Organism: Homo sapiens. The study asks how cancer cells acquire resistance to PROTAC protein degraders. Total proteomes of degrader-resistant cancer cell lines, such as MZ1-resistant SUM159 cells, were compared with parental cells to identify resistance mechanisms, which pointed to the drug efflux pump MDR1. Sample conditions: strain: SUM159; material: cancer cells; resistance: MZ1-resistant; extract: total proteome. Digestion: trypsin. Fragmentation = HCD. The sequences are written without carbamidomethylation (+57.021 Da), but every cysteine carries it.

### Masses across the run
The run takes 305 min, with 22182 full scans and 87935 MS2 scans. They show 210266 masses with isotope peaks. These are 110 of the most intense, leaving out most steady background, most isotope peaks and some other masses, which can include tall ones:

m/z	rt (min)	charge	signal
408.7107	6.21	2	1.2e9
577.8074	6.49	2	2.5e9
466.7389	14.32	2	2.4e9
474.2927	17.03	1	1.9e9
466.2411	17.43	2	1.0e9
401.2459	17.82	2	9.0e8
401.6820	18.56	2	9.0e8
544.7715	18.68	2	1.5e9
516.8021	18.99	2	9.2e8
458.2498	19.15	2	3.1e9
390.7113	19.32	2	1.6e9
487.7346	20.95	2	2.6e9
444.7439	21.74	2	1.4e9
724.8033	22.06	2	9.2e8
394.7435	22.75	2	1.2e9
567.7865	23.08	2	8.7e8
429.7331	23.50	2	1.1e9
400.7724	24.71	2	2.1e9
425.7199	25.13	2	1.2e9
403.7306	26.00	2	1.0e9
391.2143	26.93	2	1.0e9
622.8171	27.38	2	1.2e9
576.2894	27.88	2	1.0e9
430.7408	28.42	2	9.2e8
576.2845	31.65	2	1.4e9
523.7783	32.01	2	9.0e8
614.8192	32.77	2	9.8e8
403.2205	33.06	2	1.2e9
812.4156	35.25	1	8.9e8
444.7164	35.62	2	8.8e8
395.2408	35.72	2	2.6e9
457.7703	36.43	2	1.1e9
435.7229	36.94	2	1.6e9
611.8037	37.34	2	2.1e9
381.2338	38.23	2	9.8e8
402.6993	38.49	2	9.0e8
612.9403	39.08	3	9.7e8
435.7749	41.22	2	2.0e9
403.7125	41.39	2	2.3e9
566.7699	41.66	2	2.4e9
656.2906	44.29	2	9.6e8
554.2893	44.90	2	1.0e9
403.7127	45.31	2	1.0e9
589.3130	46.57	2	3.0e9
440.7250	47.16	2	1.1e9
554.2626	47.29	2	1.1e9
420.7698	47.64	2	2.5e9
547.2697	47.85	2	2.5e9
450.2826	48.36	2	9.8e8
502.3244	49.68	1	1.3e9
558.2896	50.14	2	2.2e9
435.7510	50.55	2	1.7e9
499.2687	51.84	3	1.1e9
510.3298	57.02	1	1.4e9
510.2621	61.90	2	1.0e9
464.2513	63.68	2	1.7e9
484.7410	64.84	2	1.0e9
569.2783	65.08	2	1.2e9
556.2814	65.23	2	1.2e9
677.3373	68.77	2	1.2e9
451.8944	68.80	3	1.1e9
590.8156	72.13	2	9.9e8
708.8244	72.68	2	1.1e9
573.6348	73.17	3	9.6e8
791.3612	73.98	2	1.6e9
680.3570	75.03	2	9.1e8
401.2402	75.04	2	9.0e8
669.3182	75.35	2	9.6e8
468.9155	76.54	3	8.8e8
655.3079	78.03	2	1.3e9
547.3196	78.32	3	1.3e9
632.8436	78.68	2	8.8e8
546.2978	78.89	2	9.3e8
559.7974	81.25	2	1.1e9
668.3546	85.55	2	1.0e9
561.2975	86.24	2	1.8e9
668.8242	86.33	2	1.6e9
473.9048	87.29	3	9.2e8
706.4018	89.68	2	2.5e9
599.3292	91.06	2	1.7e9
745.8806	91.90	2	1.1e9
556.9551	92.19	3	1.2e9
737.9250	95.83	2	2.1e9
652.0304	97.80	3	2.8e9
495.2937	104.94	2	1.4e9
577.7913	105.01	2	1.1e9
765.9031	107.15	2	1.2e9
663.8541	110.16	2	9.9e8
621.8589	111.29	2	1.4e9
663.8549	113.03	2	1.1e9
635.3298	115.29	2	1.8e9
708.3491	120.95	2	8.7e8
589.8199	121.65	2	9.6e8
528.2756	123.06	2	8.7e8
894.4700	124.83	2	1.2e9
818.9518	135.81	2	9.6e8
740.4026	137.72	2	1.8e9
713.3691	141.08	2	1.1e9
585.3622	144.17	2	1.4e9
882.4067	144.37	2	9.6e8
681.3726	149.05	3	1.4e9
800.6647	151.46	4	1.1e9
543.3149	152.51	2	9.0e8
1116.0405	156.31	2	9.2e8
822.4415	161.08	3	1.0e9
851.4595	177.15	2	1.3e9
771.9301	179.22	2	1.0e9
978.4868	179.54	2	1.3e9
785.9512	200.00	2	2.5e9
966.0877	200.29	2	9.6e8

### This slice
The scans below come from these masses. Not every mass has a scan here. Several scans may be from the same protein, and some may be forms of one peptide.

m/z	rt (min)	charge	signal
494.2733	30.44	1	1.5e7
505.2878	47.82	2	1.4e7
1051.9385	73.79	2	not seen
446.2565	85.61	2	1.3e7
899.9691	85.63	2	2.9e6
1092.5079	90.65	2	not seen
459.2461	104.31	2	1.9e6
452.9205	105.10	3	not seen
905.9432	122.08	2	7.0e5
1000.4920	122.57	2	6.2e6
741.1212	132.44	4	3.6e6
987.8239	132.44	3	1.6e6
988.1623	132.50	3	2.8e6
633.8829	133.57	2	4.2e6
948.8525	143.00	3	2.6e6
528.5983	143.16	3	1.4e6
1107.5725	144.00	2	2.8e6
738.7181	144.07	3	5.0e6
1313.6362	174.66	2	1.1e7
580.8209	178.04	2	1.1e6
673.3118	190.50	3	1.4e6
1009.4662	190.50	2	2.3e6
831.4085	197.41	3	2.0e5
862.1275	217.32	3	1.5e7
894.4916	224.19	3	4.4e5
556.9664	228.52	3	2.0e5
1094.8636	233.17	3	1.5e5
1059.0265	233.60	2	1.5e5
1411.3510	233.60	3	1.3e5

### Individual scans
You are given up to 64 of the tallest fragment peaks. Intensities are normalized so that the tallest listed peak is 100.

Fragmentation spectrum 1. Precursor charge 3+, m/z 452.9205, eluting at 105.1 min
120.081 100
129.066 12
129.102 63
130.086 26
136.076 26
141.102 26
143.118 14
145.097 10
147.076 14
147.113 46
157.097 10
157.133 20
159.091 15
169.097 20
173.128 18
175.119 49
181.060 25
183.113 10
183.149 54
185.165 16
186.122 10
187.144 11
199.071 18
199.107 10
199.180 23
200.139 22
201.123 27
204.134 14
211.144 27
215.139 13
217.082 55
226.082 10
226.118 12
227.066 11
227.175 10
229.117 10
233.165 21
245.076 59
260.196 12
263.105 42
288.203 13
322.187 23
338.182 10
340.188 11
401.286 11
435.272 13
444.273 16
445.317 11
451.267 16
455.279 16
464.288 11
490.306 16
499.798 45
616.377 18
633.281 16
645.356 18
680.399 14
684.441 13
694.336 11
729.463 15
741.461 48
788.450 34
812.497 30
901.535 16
Peptide candidates: {"DELPIEVDLGKK with an M+1 precursor": 0.98}
Identified fragments: y1-H2O at 129.102 | y1-NH3 at 130.086 | y1 at 147.113 | a2 at 217.082 | b2-H2O at 227.066 | b2 at 245.076 | internal ELP at 340.188 | y4 at 445.317 | y8²⁺ at 451.267 | y9²⁺ at 499.798 | y7 at 788.450 | y8 at 901.535

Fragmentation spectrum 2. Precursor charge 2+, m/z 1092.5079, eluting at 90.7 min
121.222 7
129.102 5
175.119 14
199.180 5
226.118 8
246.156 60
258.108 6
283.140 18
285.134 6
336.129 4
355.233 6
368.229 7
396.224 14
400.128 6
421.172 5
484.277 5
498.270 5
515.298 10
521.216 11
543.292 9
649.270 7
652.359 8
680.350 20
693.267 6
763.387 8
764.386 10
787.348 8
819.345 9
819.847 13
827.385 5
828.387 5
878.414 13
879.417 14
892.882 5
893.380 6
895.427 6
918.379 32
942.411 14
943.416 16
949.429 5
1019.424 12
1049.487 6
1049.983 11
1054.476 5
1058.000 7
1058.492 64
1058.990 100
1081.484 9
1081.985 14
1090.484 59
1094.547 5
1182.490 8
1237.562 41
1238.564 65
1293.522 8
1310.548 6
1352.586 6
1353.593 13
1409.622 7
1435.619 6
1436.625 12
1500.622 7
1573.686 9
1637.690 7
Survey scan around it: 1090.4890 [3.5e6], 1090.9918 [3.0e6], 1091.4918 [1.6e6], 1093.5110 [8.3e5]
Peptide candidates: {"ILQEYQVQYTPQGDSDN(+0.98)GK": 0.65, "another sequence or form": 0.35}
Identified fragments: y1-H2O at 129.102 | a2 at 199.180 | b3 at 355.233 | b4 at 484.277 | y5 at 521.216 | y7 at 693.267 | y9 at 918.379 | y10 at 1019.424 | y11 at 1182.490 | y12-NH3 at 1293.522 | y12 at 1310.548 | y13 at 1409.622

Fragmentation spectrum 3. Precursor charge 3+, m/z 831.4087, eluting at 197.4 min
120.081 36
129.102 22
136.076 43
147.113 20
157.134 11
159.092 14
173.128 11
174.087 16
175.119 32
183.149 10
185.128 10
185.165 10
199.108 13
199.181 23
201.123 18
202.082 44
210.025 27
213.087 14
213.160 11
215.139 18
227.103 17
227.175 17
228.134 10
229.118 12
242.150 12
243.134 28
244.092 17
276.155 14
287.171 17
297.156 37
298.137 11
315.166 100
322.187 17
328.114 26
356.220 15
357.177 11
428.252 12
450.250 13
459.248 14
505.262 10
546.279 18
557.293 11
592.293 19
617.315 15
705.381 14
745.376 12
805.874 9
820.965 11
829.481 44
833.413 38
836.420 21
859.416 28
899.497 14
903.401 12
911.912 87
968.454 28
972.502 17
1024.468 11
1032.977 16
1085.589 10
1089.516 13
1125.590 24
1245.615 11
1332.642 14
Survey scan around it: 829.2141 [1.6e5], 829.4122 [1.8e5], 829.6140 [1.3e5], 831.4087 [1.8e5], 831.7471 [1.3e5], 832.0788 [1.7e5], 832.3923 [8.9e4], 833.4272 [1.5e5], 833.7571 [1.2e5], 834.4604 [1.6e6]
Peptide candidates: {"NSLIELPDDYSCLLNQASHFR": 0.90}
Identified fragments: F immonium at 120.081 | Y immonium at 136.076 | internal SL-CO at 173.128 | a2 at 174.087 | y1 at 175.119 | internal LI-CO at 199.181 | internal SL at 201.123 | b2 at 202.082 | internal PD at 213.087 | internal IE-CO at 215.139 | internal LI at 227.175 | internal LN at 228.134 | internal IE at 243.134 | a3 at 287.171 | b3-H2O at 297.156 | b3-NH3 at 298.137 | b3 at 315.166 | y2 at 322.187 | internal PDD at 328.114 | internal LIE at 356.220 | b4 at 428.252 | y3 at 459.248 | y4 at 546.279 | b5 at 557.293 | y5 at 617.315 | y6 at 745.376 | y13²⁺ at 805.874 | y7 at 859.416 | y15-NH3²⁺ at 903.401 | y15²⁺ at 911.912 | y16²⁺ at 968.454 | y8 at 972.502 | y17-NH3²⁺ at 1024.468 | y17²⁺ at 1032.977 | y9 at 1085.589 | y18²⁺ at 1089.516 | y10 at 1245.615 | y11 at 1332.642

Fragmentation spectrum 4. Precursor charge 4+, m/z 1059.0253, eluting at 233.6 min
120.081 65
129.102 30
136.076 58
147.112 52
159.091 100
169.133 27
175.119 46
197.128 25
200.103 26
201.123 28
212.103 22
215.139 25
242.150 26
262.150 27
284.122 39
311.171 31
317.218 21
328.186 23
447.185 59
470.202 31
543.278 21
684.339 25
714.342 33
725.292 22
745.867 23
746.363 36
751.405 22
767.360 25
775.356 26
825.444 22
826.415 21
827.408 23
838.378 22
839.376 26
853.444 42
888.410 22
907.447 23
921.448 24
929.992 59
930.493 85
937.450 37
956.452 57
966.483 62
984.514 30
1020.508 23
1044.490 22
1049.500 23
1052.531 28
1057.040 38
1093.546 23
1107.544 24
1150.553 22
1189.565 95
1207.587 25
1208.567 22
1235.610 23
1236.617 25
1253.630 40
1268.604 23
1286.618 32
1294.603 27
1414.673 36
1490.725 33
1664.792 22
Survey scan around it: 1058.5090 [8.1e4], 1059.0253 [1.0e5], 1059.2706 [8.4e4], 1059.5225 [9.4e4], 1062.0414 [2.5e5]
Peptide candidates: {"VLDIQEEEPSIWAETIPYGEPGISSPVSGGWDTSTWGLK with an M+2 precursor": 0.90}
Identified fragments: y1-H2O at 129.102 | Y immonium at 136.076 | y1 at 147.112 | W immonium at 159.091 | internal GEP at 284.122 | y3 at 317.218 | b3 at 328.186 | internal PYGE at 447.185 | internal PSIWAE at 684.339 | y14²⁺ at 745.867 | y14²⁺ 13C at 746.363 | b7 at 827.408 | y8 at 907.447 | b8 at 956.452 | y19²⁺ at 966.483 | y10 at 1150.553 | y23²⁺ at 1189.565 | y11 at 1207.587 | b11-H2O at 1235.610 | b11-H2O 13C at 1236.617 | b11 at 1253.630 | y12 at 1294.603 | y14 at 1490.725 | y16 at 1664.792

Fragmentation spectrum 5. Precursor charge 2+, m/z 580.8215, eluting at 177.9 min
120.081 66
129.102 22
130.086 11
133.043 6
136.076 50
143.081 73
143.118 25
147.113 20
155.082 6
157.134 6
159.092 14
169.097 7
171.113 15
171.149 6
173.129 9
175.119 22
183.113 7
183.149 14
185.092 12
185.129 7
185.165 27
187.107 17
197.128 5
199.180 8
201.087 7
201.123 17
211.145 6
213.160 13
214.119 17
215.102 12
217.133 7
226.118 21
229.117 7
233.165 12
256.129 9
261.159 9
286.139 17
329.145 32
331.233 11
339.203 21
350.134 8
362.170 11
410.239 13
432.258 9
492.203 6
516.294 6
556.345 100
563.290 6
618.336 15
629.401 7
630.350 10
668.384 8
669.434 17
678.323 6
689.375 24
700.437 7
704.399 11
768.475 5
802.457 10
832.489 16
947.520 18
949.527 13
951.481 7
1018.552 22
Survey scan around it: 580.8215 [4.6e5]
Peptide candidates: {"(+43.01)-VADYIPQLAK": 0.85, "another sequence or form": 0.15}
Identified fragments: y1-H2O at 129.102 | y1-NH3 at 130.086 | Y immonium at 136.076 | b1 at 143.081 | y1 at 147.113 | y2-NH3 at 201.123 | b2 at 214.119 | b3 at 329.145 | y3 at 331.233 | internal IPQ at 339.203 | internal ADY at 350.134 | internal PQLA at 410.239 | b4 at 492.203 | y5 at 556.345 | y6 at 669.434 | y7 at 832.489 | y8 at 947.520 | y9 at 1018.552

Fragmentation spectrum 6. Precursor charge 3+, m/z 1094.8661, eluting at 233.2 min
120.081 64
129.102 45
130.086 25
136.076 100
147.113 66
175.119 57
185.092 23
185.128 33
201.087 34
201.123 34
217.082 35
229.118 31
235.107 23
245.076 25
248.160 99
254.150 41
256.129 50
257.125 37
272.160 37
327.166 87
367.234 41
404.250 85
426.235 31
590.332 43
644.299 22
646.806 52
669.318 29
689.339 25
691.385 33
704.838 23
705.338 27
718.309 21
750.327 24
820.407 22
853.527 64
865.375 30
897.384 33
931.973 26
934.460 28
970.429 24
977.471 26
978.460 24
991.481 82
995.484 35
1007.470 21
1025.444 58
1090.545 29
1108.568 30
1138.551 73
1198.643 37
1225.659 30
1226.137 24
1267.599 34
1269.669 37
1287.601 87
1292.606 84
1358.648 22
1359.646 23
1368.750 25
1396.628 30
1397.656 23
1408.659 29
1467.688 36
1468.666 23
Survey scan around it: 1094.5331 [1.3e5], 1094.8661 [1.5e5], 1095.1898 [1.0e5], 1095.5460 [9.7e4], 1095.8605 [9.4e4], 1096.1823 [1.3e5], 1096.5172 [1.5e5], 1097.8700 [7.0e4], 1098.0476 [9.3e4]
Peptide candidates: {"SELPYVLEM(+15.99)VAELAGQQDPGLGAFSCQEAR with an M+1 precursor": 0.85, "another sequence or form": 0.15}
Identified fragments: F immonium at 120.081 | Y immonium at 136.076 | y1 at 175.119 | b2 at 217.082 | internal AGQ at 257.125 | y12²⁺ at 646.806 | b6 at 689.339 | y6 at 750.327 | y7 at 897.384 | y9 at 1025.444 | y10 at 1138.551 | y12 at 1292.606 | b12-H2O at 1359.646 | y27-H2O²⁺ at 1467.688

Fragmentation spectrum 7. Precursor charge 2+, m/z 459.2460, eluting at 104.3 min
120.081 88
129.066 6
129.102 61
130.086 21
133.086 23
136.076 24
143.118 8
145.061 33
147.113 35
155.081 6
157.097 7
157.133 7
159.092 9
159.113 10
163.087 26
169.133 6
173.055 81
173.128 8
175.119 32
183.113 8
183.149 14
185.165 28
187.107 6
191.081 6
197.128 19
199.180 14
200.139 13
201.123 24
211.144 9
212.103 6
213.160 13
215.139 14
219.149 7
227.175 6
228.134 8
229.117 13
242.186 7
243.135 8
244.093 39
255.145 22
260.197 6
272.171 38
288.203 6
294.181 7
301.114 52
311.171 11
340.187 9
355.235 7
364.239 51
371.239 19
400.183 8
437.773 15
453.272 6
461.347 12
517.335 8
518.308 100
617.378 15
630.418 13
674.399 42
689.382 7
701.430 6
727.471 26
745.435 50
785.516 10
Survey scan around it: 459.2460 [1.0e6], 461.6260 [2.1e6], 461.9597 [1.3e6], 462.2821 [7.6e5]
Peptide candidates: {"(+43.01)-EAGVFVPR": 0.90}
Identified fragments: F immonium at 120.081 | internal AG at 129.066 | internal GV-CO at 129.102 | a1 at 145.061 | internal GV at 157.097 | internal VP-CO at 169.133 | b1 at 173.055 | y1 at 175.119 | internal VP at 197.128 | internal AGV at 228.134 | b2 at 244.093 | y2-NH3 at 255.145 | y2 at 272.171 | b3 at 301.114 | y3 at 371.239 | b4 at 400.183 | y4 at 518.308 | y5 at 617.378 | y6 at 674.399 | y7 at 745.435

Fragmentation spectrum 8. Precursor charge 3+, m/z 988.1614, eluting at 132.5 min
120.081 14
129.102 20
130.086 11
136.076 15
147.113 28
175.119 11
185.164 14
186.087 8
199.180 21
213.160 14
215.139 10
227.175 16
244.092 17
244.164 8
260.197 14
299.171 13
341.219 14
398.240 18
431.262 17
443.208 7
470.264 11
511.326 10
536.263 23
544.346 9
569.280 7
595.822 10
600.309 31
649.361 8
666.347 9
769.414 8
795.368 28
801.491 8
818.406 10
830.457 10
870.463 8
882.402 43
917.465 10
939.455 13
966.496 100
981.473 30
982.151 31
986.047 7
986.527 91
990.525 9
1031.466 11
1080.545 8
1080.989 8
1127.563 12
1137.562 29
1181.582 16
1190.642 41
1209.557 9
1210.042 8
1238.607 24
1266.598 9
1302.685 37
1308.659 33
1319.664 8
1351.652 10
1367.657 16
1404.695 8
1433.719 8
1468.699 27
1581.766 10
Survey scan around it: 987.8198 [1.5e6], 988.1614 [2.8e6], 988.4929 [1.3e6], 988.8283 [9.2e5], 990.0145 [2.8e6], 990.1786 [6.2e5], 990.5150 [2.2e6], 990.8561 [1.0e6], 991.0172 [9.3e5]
Peptide candidates: {"RITNDAREDEM(+15.99)EENLTQVGSILGNLK with an M+1 precursor": 0.90}
Identified fragments: y1-H2O at 129.102 | y1-NH3 at 130.086 | y1 at 147.113 | y2 at 260.197 | internal ILGN at 398.240 | y4 at 431.262 | b9²⁺ at 536.263 | y5 at 544.346 | b5 at 600.309 | y8 at 801.491 | b8-NH3 at 939.455 | precursor-CH4SO³⁺ at 966.496 | precursor-NH3³⁺ at 982.151 | b17²⁺ at 1031.466 | b18²⁺ at 1080.989 | y20-NH3²⁺ at 1137.562 | y21²⁺ at 1181.582 | b21²⁺ at 1209.557 | b24²⁺ at 1351.652

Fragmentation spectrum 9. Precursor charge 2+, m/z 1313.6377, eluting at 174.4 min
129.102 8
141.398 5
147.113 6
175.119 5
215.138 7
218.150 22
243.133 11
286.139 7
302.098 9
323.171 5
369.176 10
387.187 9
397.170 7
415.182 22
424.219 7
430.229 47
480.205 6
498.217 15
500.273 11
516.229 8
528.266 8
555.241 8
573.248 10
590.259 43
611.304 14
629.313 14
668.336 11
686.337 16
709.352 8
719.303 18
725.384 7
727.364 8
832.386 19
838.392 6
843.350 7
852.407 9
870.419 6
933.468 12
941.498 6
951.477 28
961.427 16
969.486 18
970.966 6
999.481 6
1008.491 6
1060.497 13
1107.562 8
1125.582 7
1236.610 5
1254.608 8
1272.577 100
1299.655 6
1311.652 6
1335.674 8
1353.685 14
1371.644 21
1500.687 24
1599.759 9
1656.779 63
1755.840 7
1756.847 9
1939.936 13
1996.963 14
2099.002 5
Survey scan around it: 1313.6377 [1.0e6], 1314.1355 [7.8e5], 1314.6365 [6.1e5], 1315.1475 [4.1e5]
Peptide candidates: no confident match

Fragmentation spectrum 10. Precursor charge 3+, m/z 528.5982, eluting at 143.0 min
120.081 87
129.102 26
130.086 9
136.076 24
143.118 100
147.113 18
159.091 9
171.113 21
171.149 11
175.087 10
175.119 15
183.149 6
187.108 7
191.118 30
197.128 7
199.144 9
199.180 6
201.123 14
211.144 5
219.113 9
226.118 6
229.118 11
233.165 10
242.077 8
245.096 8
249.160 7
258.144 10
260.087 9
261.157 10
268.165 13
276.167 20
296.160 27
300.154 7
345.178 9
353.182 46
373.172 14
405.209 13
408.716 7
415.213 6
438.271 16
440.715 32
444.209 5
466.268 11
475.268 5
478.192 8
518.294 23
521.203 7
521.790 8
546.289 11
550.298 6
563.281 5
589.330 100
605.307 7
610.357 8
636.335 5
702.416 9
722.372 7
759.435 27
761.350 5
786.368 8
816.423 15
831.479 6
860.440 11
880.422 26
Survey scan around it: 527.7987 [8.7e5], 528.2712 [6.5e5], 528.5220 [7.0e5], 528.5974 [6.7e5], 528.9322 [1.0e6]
Peptide candidates: {"AFDSGIIPM(+15.99)EFVNK": 0.90}
Identified fragments: F immonium at 120.081 | y1-H2O at 129.102 | y1-NH3 at 130.086 | y1 at 147.113 | a2 at 191.118 | b2 at 219.113 | internal DSG-H2O at 242.077 | internal SGI at 258.144 | internal DSG at 260.087 | y2 at 261.157 | internal DSGI at 373.172 | y7-CH4SO²⁺ at 408.716 | y7²⁺ at 440.715 | b5 at 478.192 | internal PM(+15.99)EF at 521.203 | y5 at 636.335 | y7-CH4SO at 816.423 | y7 at 880.422

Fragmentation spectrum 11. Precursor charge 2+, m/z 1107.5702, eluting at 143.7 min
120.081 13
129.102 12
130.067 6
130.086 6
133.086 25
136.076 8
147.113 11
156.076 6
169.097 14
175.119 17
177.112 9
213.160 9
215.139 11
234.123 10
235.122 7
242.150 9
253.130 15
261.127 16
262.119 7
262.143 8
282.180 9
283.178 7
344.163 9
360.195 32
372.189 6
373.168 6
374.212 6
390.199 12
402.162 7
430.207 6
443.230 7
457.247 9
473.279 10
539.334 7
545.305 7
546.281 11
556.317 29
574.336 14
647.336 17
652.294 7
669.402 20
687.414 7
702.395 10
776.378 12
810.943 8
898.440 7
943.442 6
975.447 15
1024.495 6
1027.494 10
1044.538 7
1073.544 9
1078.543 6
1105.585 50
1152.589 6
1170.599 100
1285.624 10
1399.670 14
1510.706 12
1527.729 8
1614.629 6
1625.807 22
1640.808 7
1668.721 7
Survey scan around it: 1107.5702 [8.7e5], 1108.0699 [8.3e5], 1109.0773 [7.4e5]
Peptide candidates: {"VLM(+15.99)LTLQNDPPSLETGVQDK": 0.99}
Identified fragments: y1-H2O at 129.102 | y1-NH3 at 130.086 | y1 at 147.113 | b2 at 213.160 | internal LT at 215.139 | internal LQ at 242.150 | internal LM(+15.99) at 261.127 | y2 at 262.143 | b3 at 360.195 | y3-H2O at 372.189 | y3-NH3 at 373.168 | internal LM(+15.99)L at 374.212 | y3 at 390.199 | b4 at 473.279 | b5-H2O at 556.317 | y6 at 647.336 | b6-H2O at 669.402 | b6 at 687.414 | y7 at 776.378 | b9 at 1044.538 | y10 at 1073.544 | y11-H2O at 1152.589 | y11 at 1170.599 | y12 at 1285.624 | y13 at 1399.670 | y14-NH3 at 1510.706 | y14 at 1527.729 | y15 at 1640.808

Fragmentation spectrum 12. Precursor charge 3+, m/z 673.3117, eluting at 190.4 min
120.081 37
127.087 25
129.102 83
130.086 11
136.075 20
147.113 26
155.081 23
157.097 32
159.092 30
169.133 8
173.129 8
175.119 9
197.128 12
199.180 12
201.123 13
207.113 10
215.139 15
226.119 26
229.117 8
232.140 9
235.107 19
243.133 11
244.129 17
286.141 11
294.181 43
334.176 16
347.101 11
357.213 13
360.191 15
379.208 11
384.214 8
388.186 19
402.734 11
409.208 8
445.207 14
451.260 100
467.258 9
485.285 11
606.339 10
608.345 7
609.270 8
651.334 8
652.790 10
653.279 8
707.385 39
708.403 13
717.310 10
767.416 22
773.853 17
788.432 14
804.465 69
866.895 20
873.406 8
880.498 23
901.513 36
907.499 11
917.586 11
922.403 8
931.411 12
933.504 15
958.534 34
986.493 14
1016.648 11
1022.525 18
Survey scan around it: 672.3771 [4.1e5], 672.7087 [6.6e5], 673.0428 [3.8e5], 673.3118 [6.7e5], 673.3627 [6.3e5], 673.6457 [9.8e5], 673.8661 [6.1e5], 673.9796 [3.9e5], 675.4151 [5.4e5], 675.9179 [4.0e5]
Peptide candidates: {"(+43.01)-IEWLESHQDADIEDFK": 0.85, "another sequence or form": 0.15}
Identified fragments: F immonium at 120.081 | a1 at 129.102 | y1-NH3 at 130.086 | y1 at 147.113 | b1 at 157.097 | W immonium at 159.092 | b2 at 286.141 | y2 at 294.181 | y3 at 409.208 | y10²⁺ at 609.270 | y5 at 651.334 | y11²⁺ at 652.790 | y12²⁺ at 717.310 | y13²⁺ at 773.853 | y14²⁺ at 866.895 | y15-H2O²⁺ at 922.403 | y15²⁺ at 931.411

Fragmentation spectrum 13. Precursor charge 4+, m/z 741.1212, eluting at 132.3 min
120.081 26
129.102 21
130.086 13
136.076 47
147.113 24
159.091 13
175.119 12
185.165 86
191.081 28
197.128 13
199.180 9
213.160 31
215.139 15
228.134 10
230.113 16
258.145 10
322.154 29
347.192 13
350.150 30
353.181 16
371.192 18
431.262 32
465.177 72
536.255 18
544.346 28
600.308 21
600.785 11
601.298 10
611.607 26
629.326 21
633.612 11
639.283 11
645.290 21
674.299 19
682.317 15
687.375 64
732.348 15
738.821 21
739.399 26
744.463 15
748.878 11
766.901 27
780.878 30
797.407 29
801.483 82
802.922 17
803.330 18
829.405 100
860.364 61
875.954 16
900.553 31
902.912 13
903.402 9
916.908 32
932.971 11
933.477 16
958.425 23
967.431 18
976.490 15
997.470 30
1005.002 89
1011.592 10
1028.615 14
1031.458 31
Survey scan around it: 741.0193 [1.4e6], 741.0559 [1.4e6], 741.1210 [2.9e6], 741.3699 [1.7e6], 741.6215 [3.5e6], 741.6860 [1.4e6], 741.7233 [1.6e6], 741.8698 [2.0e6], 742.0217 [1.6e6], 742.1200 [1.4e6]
Peptide candidates: {"RITNDAREDEM(+15.99)EENLTQVGSILGNLK": 0.99}
Identified fragments: y1-H2O at 129.102 | y1-NH3 at 130.086 | y1 at 147.113 | internal GSI at 258.145 | y4 at 431.262 | b9²⁺ at 536.255 | y5 at 544.346 | b5 at 600.308 | b10²⁺ at 600.785 | b15³⁺ at 611.607 | b16³⁺ at 645.290 | b11²⁺ at 674.299 | b12²⁺ at 738.821 | y7 at 744.463 | y8 at 801.483 | b14²⁺ at 860.364 | y9 at 900.553 | b15²⁺ at 916.908 | b16-H2O²⁺ at 958.425 | b16²⁺ at 967.431 | y10-NH3 at 1011.592 | y10 at 1028.615 | b17²⁺ at 1031.458

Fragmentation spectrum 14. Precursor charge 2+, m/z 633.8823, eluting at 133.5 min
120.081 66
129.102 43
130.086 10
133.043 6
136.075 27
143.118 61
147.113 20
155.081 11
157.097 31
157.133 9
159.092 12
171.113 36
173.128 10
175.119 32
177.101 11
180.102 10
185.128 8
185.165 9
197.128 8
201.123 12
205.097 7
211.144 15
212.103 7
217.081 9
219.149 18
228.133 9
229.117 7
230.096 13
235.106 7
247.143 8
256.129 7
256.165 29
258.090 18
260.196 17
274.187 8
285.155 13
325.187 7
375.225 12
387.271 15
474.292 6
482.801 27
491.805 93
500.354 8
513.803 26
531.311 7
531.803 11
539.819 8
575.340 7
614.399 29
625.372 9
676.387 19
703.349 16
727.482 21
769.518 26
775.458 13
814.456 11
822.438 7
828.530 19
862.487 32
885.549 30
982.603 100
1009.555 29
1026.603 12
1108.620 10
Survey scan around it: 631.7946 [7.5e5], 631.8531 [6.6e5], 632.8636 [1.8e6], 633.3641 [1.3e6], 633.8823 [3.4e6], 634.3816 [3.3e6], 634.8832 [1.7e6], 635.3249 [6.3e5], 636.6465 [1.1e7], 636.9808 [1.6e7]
Peptide candidates: {"GLNPGTLNILVR": 0.99}
Identified fragments: a2 at 143.118 | internal PG at 155.081 | b2 at 171.113 | y1 at 175.119 | internal NP at 212.103 | internal LN at 228.133 | internal PGT at 256.129 | y2 at 274.187 | b3 at 285.155 | internal LNP at 325.187 | y3 at 387.271 | y9-H2O²⁺ at 482.801 | y9²⁺ at 491.805 | y4 at 500.354 | y10-H2O²⁺ at 539.819 | y5 at 614.399 | precursor-NH3²⁺ at 625.372 | y6 at 727.482 | y7 at 828.530 | y8 at 885.549 | y9 at 982.603

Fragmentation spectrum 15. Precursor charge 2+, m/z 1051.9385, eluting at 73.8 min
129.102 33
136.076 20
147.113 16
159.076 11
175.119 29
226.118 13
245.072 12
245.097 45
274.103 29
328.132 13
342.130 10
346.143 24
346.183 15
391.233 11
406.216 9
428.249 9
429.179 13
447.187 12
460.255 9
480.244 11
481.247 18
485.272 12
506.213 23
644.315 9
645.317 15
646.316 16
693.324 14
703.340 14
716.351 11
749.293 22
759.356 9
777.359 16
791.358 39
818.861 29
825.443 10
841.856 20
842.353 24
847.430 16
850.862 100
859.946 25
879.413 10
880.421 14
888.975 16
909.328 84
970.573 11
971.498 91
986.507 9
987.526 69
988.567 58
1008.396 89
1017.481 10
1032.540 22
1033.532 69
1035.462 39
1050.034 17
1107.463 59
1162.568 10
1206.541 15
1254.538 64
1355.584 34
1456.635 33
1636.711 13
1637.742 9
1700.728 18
Peptide candidates: {"SADEPM(+15.99)TTFVVCNECGNR": 0.99}
Identified fragments: b2 at 159.076 | y1 at 175.119 | b3 at 274.103 | internal PM(+15.99)T-H2O at 328.132 | internal DEP at 342.130 | internal PM(+15.99)T at 346.143 | y3 at 346.183 | internal PM(+15.99)TT at 447.187 | y4 at 506.213 | internal PM(+15.99)TTFV at 693.324 | y6 at 749.293 | y14-CH4SO²⁺ at 818.861 | y14-H2O²⁺ at 841.856 | y14-NH3²⁺ at 842.353 | y14²⁺ at 850.862 | y7 at 909.328 | y8 at 1008.396 | y9 at 1107.463 | y10 at 1254.538 | y11 at 1355.584 | y12 at 1456.635 | y14-CH4SO at 1636.711 | y14 at 1700.728

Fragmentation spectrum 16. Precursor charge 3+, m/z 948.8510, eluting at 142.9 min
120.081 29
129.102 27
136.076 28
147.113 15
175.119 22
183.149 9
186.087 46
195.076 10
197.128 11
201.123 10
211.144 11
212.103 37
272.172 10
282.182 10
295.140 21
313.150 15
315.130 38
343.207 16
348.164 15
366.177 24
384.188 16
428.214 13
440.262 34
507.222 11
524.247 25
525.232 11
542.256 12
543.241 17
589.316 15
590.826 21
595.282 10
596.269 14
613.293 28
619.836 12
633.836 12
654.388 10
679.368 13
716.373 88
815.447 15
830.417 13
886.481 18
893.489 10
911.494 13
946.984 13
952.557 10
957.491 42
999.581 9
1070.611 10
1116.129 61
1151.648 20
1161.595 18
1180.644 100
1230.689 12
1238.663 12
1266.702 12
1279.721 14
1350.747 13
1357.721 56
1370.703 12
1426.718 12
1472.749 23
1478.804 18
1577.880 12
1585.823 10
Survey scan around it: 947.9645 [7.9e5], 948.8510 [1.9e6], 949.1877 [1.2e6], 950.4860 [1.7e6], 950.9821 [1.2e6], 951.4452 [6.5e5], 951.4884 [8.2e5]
Peptide candidates: no reliable match

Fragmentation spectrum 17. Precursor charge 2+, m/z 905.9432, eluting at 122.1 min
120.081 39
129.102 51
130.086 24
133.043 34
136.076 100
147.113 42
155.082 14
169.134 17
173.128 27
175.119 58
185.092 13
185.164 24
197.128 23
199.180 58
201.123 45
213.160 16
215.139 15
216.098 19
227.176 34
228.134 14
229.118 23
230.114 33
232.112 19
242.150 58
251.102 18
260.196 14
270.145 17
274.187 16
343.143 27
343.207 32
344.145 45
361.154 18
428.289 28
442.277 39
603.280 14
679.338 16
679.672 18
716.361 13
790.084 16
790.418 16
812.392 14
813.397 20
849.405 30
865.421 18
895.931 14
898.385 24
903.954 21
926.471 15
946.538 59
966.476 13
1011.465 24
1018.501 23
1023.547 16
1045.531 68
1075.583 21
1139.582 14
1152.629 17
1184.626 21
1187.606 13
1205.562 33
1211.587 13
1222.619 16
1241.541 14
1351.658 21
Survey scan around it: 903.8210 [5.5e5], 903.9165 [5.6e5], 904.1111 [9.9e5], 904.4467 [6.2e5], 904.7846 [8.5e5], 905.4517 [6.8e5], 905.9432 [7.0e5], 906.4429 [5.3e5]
Peptide candidates: {"VTCVEM(+15.99)EPLAEYVVR": 0.99}
Identified fragments: C(cam) immonium at 133.043 | Y immonium at 136.076 | a2 at 173.128 | y1 at 175.119 | b2 at 201.123 | y2 at 274.187 | b3-H2O at 343.143 | b3 at 361.154 | y8 at 946.538 | y9 at 1075.583 | y10 at 1222.619 | y11 at 1351.658

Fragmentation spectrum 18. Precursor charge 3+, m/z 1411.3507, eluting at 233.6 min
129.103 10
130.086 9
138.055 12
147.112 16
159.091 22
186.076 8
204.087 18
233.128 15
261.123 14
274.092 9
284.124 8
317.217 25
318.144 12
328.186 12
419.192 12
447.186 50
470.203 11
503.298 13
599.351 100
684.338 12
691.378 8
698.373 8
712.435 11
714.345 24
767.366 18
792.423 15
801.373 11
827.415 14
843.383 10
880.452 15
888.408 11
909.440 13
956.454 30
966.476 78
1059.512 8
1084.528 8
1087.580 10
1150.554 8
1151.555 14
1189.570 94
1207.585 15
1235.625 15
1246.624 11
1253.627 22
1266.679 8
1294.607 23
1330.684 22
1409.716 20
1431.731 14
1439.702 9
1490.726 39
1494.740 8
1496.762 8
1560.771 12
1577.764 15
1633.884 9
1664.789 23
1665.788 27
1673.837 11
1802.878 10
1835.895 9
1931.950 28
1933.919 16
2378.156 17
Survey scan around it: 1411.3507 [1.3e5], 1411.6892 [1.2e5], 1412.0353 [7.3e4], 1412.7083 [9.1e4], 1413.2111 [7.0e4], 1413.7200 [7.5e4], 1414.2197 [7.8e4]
Peptide candidates: {"VLDIQEEEPSIWAETIPYGEPGISSPVSGGWDTSTWGLK with an M+1 precursor": 0.99}
Identified fragments: y1-H2O at 129.103 | y1-NH3 at 130.086 | y1 at 147.112 | W immonium at 159.091 | internal PY-CO at 233.128 | internal PY at 261.123 | internal GEP at 284.124 | y3 at 317.217 | internal PYG at 318.144 | b3 at 328.186 | internal PYGE at 447.186 | y4 at 503.298 | internal PSIWAE at 684.338 | y6 at 691.378 | b6 at 698.373 | y7 at 792.423 | b7 at 827.415 | y18-NH3²⁺ at 909.440 | b8 at 956.454 | y19²⁺ at 966.476 | y21²⁺ at 1059.512 | y10 at 1150.554 | y10 13C at 1151.555 | y23²⁺ at 1189.570 | y11 at 1207.585 | b11-H2O at 1235.625 | b11 at 1253.627 | y12 at 1294.607 | b12 at 1439.702 | y14 at 1490.726 | y15 at 1577.764 | y16 at 1664.789 | y16 13C at 1665.788 | b16-H2O at 1835.895 | y19 at 1931.950

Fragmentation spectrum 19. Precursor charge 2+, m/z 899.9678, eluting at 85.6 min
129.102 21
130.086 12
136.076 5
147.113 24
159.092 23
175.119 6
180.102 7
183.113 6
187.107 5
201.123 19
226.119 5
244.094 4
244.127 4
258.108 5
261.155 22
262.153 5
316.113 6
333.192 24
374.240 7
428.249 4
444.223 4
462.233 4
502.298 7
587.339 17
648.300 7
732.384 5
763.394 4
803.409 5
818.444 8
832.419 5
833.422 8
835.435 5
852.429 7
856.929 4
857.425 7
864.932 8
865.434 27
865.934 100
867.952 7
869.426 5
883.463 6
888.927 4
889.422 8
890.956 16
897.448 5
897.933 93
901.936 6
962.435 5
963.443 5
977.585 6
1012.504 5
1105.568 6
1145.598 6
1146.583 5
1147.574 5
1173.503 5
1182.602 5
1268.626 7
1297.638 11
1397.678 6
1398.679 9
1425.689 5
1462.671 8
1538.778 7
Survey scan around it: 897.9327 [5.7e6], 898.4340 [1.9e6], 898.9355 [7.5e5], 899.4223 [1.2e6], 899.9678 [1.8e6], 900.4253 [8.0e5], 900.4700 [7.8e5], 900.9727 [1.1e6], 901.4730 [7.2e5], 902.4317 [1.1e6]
Peptide candidates: {"EQLNRIEEGLDQINK": 0.99}
Identified fragments: y1-H2O at 129.102 | y1-NH3 at 130.086 | y1 at 147.113 | y2-NH3 at 244.127 | b2 at 258.108 | y2 at 261.155 | internal EEG at 316.113 | y3 at 374.240 | y4 at 502.298 | b7 at 883.463 | precursor-H2O²⁺ at 890.956 | b8 at 1012.504 | b10 at 1182.602 | b11 at 1297.638 | b12 at 1425.689 | b13 at 1538.778

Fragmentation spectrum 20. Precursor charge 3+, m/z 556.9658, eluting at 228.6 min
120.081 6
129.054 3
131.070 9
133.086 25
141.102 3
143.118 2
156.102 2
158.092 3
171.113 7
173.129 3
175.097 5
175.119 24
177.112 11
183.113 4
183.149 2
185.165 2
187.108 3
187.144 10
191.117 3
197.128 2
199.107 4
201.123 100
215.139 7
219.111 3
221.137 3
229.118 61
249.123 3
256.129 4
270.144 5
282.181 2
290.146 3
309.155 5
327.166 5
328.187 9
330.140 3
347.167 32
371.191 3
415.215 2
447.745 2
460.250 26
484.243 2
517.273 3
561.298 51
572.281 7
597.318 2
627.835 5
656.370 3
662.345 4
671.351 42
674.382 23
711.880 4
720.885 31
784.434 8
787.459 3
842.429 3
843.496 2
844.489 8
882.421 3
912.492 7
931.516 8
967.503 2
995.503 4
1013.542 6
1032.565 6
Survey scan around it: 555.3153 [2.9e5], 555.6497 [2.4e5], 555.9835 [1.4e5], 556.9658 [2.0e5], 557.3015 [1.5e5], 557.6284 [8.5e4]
Peptide candidates: unknown

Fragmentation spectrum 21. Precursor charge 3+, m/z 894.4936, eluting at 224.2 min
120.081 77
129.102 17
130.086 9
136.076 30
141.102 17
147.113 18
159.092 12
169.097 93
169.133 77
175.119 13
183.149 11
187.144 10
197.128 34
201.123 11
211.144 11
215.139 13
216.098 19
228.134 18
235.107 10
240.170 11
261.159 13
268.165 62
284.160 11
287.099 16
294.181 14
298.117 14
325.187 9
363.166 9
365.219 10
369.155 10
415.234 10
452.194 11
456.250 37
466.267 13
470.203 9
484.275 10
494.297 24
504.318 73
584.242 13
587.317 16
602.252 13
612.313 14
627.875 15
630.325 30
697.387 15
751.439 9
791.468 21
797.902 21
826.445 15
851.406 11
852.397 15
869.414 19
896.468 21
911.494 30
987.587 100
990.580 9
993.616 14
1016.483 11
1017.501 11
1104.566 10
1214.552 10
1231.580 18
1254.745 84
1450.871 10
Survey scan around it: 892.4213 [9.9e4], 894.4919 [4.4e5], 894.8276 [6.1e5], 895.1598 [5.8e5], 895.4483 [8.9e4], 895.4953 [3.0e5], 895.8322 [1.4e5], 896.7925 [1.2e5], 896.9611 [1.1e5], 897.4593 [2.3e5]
Peptide candidates: {"EWATNPGLFSQPVPAVPVSSIPLFK": 0.90}
Identified fragments: F immonium at 120.081 | y1-H2O at 129.102 | y1-NH3 at 130.086 | internal PA-CO at 141.102 | y1 at 147.113 | W immonium at 159.092 | internal PA at 169.097 | internal PV-CO at 169.133 | internal IP-CO at 183.149 | internal PV at 197.128 | internal SI at 201.123 | internal IP at 211.144 | internal TN at 216.098 | internal FS at 235.107 | internal LF at 261.159 | internal PGL at 268.165 | internal PVS at 284.160 | y2 at 294.181 | b2-H2O at 298.117 | internal QPV at 325.187 | internal FSQ at 363.166 | internal PVPA at 365.219 | b3-H2O at 369.155 | internal PGLF at 415.234 | b4-H2O at 470.203 | internal PVSSI at 484.275 | y9²⁺ at 494.297 | y4 at 504.318 | b5-H2O at 584.242 | b5 at 602.252 | y12²⁺ at 627.875 | internal PGLFSQ at 630.325 | y7 at 791.468 | b8-H2O at 851.406 | b8-NH3 at 852.397 | b8 at 869.414 | y9 at 987.587 | b9 at 1016.483 | b11-NH3 at 1214.552 | b11 at 1231.580 | y12 at 1254.745 | y14 at 1450.871

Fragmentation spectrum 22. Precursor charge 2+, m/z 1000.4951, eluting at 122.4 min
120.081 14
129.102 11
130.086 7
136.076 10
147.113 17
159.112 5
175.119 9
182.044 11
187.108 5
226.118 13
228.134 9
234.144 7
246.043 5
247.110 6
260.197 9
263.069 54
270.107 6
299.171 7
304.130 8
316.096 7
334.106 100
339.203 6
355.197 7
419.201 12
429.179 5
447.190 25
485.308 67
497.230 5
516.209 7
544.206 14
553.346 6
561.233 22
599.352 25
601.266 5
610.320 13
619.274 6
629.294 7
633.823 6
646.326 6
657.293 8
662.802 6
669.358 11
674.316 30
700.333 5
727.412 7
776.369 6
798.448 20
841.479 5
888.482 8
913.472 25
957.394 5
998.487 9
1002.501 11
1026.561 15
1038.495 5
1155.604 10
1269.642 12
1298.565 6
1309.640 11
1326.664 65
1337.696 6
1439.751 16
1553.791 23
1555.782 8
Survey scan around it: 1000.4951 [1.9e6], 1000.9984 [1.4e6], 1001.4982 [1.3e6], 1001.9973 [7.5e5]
Peptide candidates: {"DM(+15.99)ALNIGNEIDAQNPQIK": 0.99}
Identified fragments: y1-H2O at 129.102 | y1-NH3 at 130.086 | y1 at 147.113 | internal PQ at 226.118 | internal LN at 228.134 | y2 at 260.197 | b2 at 263.069 | b3-CH4SO at 270.107 | internal ALN at 299.171 | b3-H2O at 316.096 | b3 at 334.106 | internal PQI at 339.203 | b4-H2O at 429.179 | b4 at 447.190 | y4 at 485.308 | b5-NH3 at 544.206 | b5 at 561.233 | y5 at 599.352 | b6-CH4SO at 610.320 | a6 at 646.326 | b6-NH3 at 657.293 | b6 at 674.316 | y6 at 727.412 | y7 at 798.448 | y8 at 913.472 | b9-NH3 at 957.394 | y9 at 1026.561 | y10 at 1155.604 | y11 at 1269.642 | y12-NH3 at 1309.640 | y12 at 1326.664 | y13 at 1439.751 | y14 at 1553.791

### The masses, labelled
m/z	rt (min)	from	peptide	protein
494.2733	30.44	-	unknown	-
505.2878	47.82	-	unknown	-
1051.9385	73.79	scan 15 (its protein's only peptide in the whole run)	SADEPM(+15.99)TTFVVCNECGNR	TCEA1 (rests on one peptide)
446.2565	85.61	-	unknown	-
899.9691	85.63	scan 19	EQLNRIEEGLDQINK	SNAP23
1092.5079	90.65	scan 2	ILQEYQVQYTPQGDSDN(+0.98)GK (uncertain)	GLS, if the peptide is right
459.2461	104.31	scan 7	(+43.01)-EAGVFVPR	ACLY
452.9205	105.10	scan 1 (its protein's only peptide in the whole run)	DELPIEVDLGKK with an M+1 precursor	RMND5A (rests on one peptide)
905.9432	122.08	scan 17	VTCVEM(+15.99)EPLAEYVVR	PTPRK
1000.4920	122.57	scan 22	DM(+15.99)ALNIGNEIDAQNPQIK	SNAP23
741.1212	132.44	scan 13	RITNDAREDEM(+15.99)EENLTQVGSILGNLK	SNAP23
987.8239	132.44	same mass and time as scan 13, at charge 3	RITNDAREDEM(+15.99)EENLTQVGSILGNLK	SNAP23
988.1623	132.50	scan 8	RITNDAREDEM(+15.99)EENLTQVGSILGNLK with an M+1 precursor	SNAP23
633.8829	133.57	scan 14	GLNPGTLNILVR	PTPRK
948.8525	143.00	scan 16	unknown	-
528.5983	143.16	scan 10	AFDSGIIPM(+15.99)EFVNK	ACLY
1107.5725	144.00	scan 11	VLM(+15.99)LTLQNDPPSLETGVQDK	OXSR1
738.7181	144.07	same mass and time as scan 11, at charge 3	VLM(+15.99)LTLQNDPPSLETGVQDK	OXSR1
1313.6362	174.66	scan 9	unknown	-
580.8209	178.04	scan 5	(+43.01)-VADYIPQLAK	GLS
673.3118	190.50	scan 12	(+43.01)-IEWLESHQDADIEDFK	HSPA5
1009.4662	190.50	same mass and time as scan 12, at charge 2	(+43.01)-IEWLESHQDADIEDFK	HSPA5
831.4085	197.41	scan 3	NSLIELPDDYSCLLNQASHFR	UBR1
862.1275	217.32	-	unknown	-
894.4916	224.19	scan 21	EWATNPGLFSQPVPAVPVSSIPLFK	NAB2
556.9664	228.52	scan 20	unknown	-
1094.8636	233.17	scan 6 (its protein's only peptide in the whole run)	SELPYVLEM(+15.99)VAELAGQQDPGLGAFSCQEAR with an M+1 precursor	RNF31 (rests on one peptide)
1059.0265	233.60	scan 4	VLDIQEEEPSIWAETIPYGEPGISSPVSGGWDTSTWGLK with an M+2 precursor	TMF1
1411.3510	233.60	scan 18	VLDIQEEEPSIWAETIPYGEPGISSPVSGGWDTSTWGLK with an M+1 precursor	TMF1

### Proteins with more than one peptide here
- Scans 7 and 10: 2 peptides of ATP-citrate synthase (ACLY, P53396). These scans cover residues 781-788 and 949-962 of its 1101 residues.
- Scans 8, 13, 19 and 22: 3 peptides of Synaptosomal-associated protein 23 (SNAP23, O00161). These scans cover residues 50-64 and 142-185 of its 211 residues.
- Scans 14 and 17: 2 peptides of Receptor-type tyrosine-protein phosphatase kappa (PTPRK, Q15262). These scans cover residues 117-128 and 1011-1025 of its 1439 residues.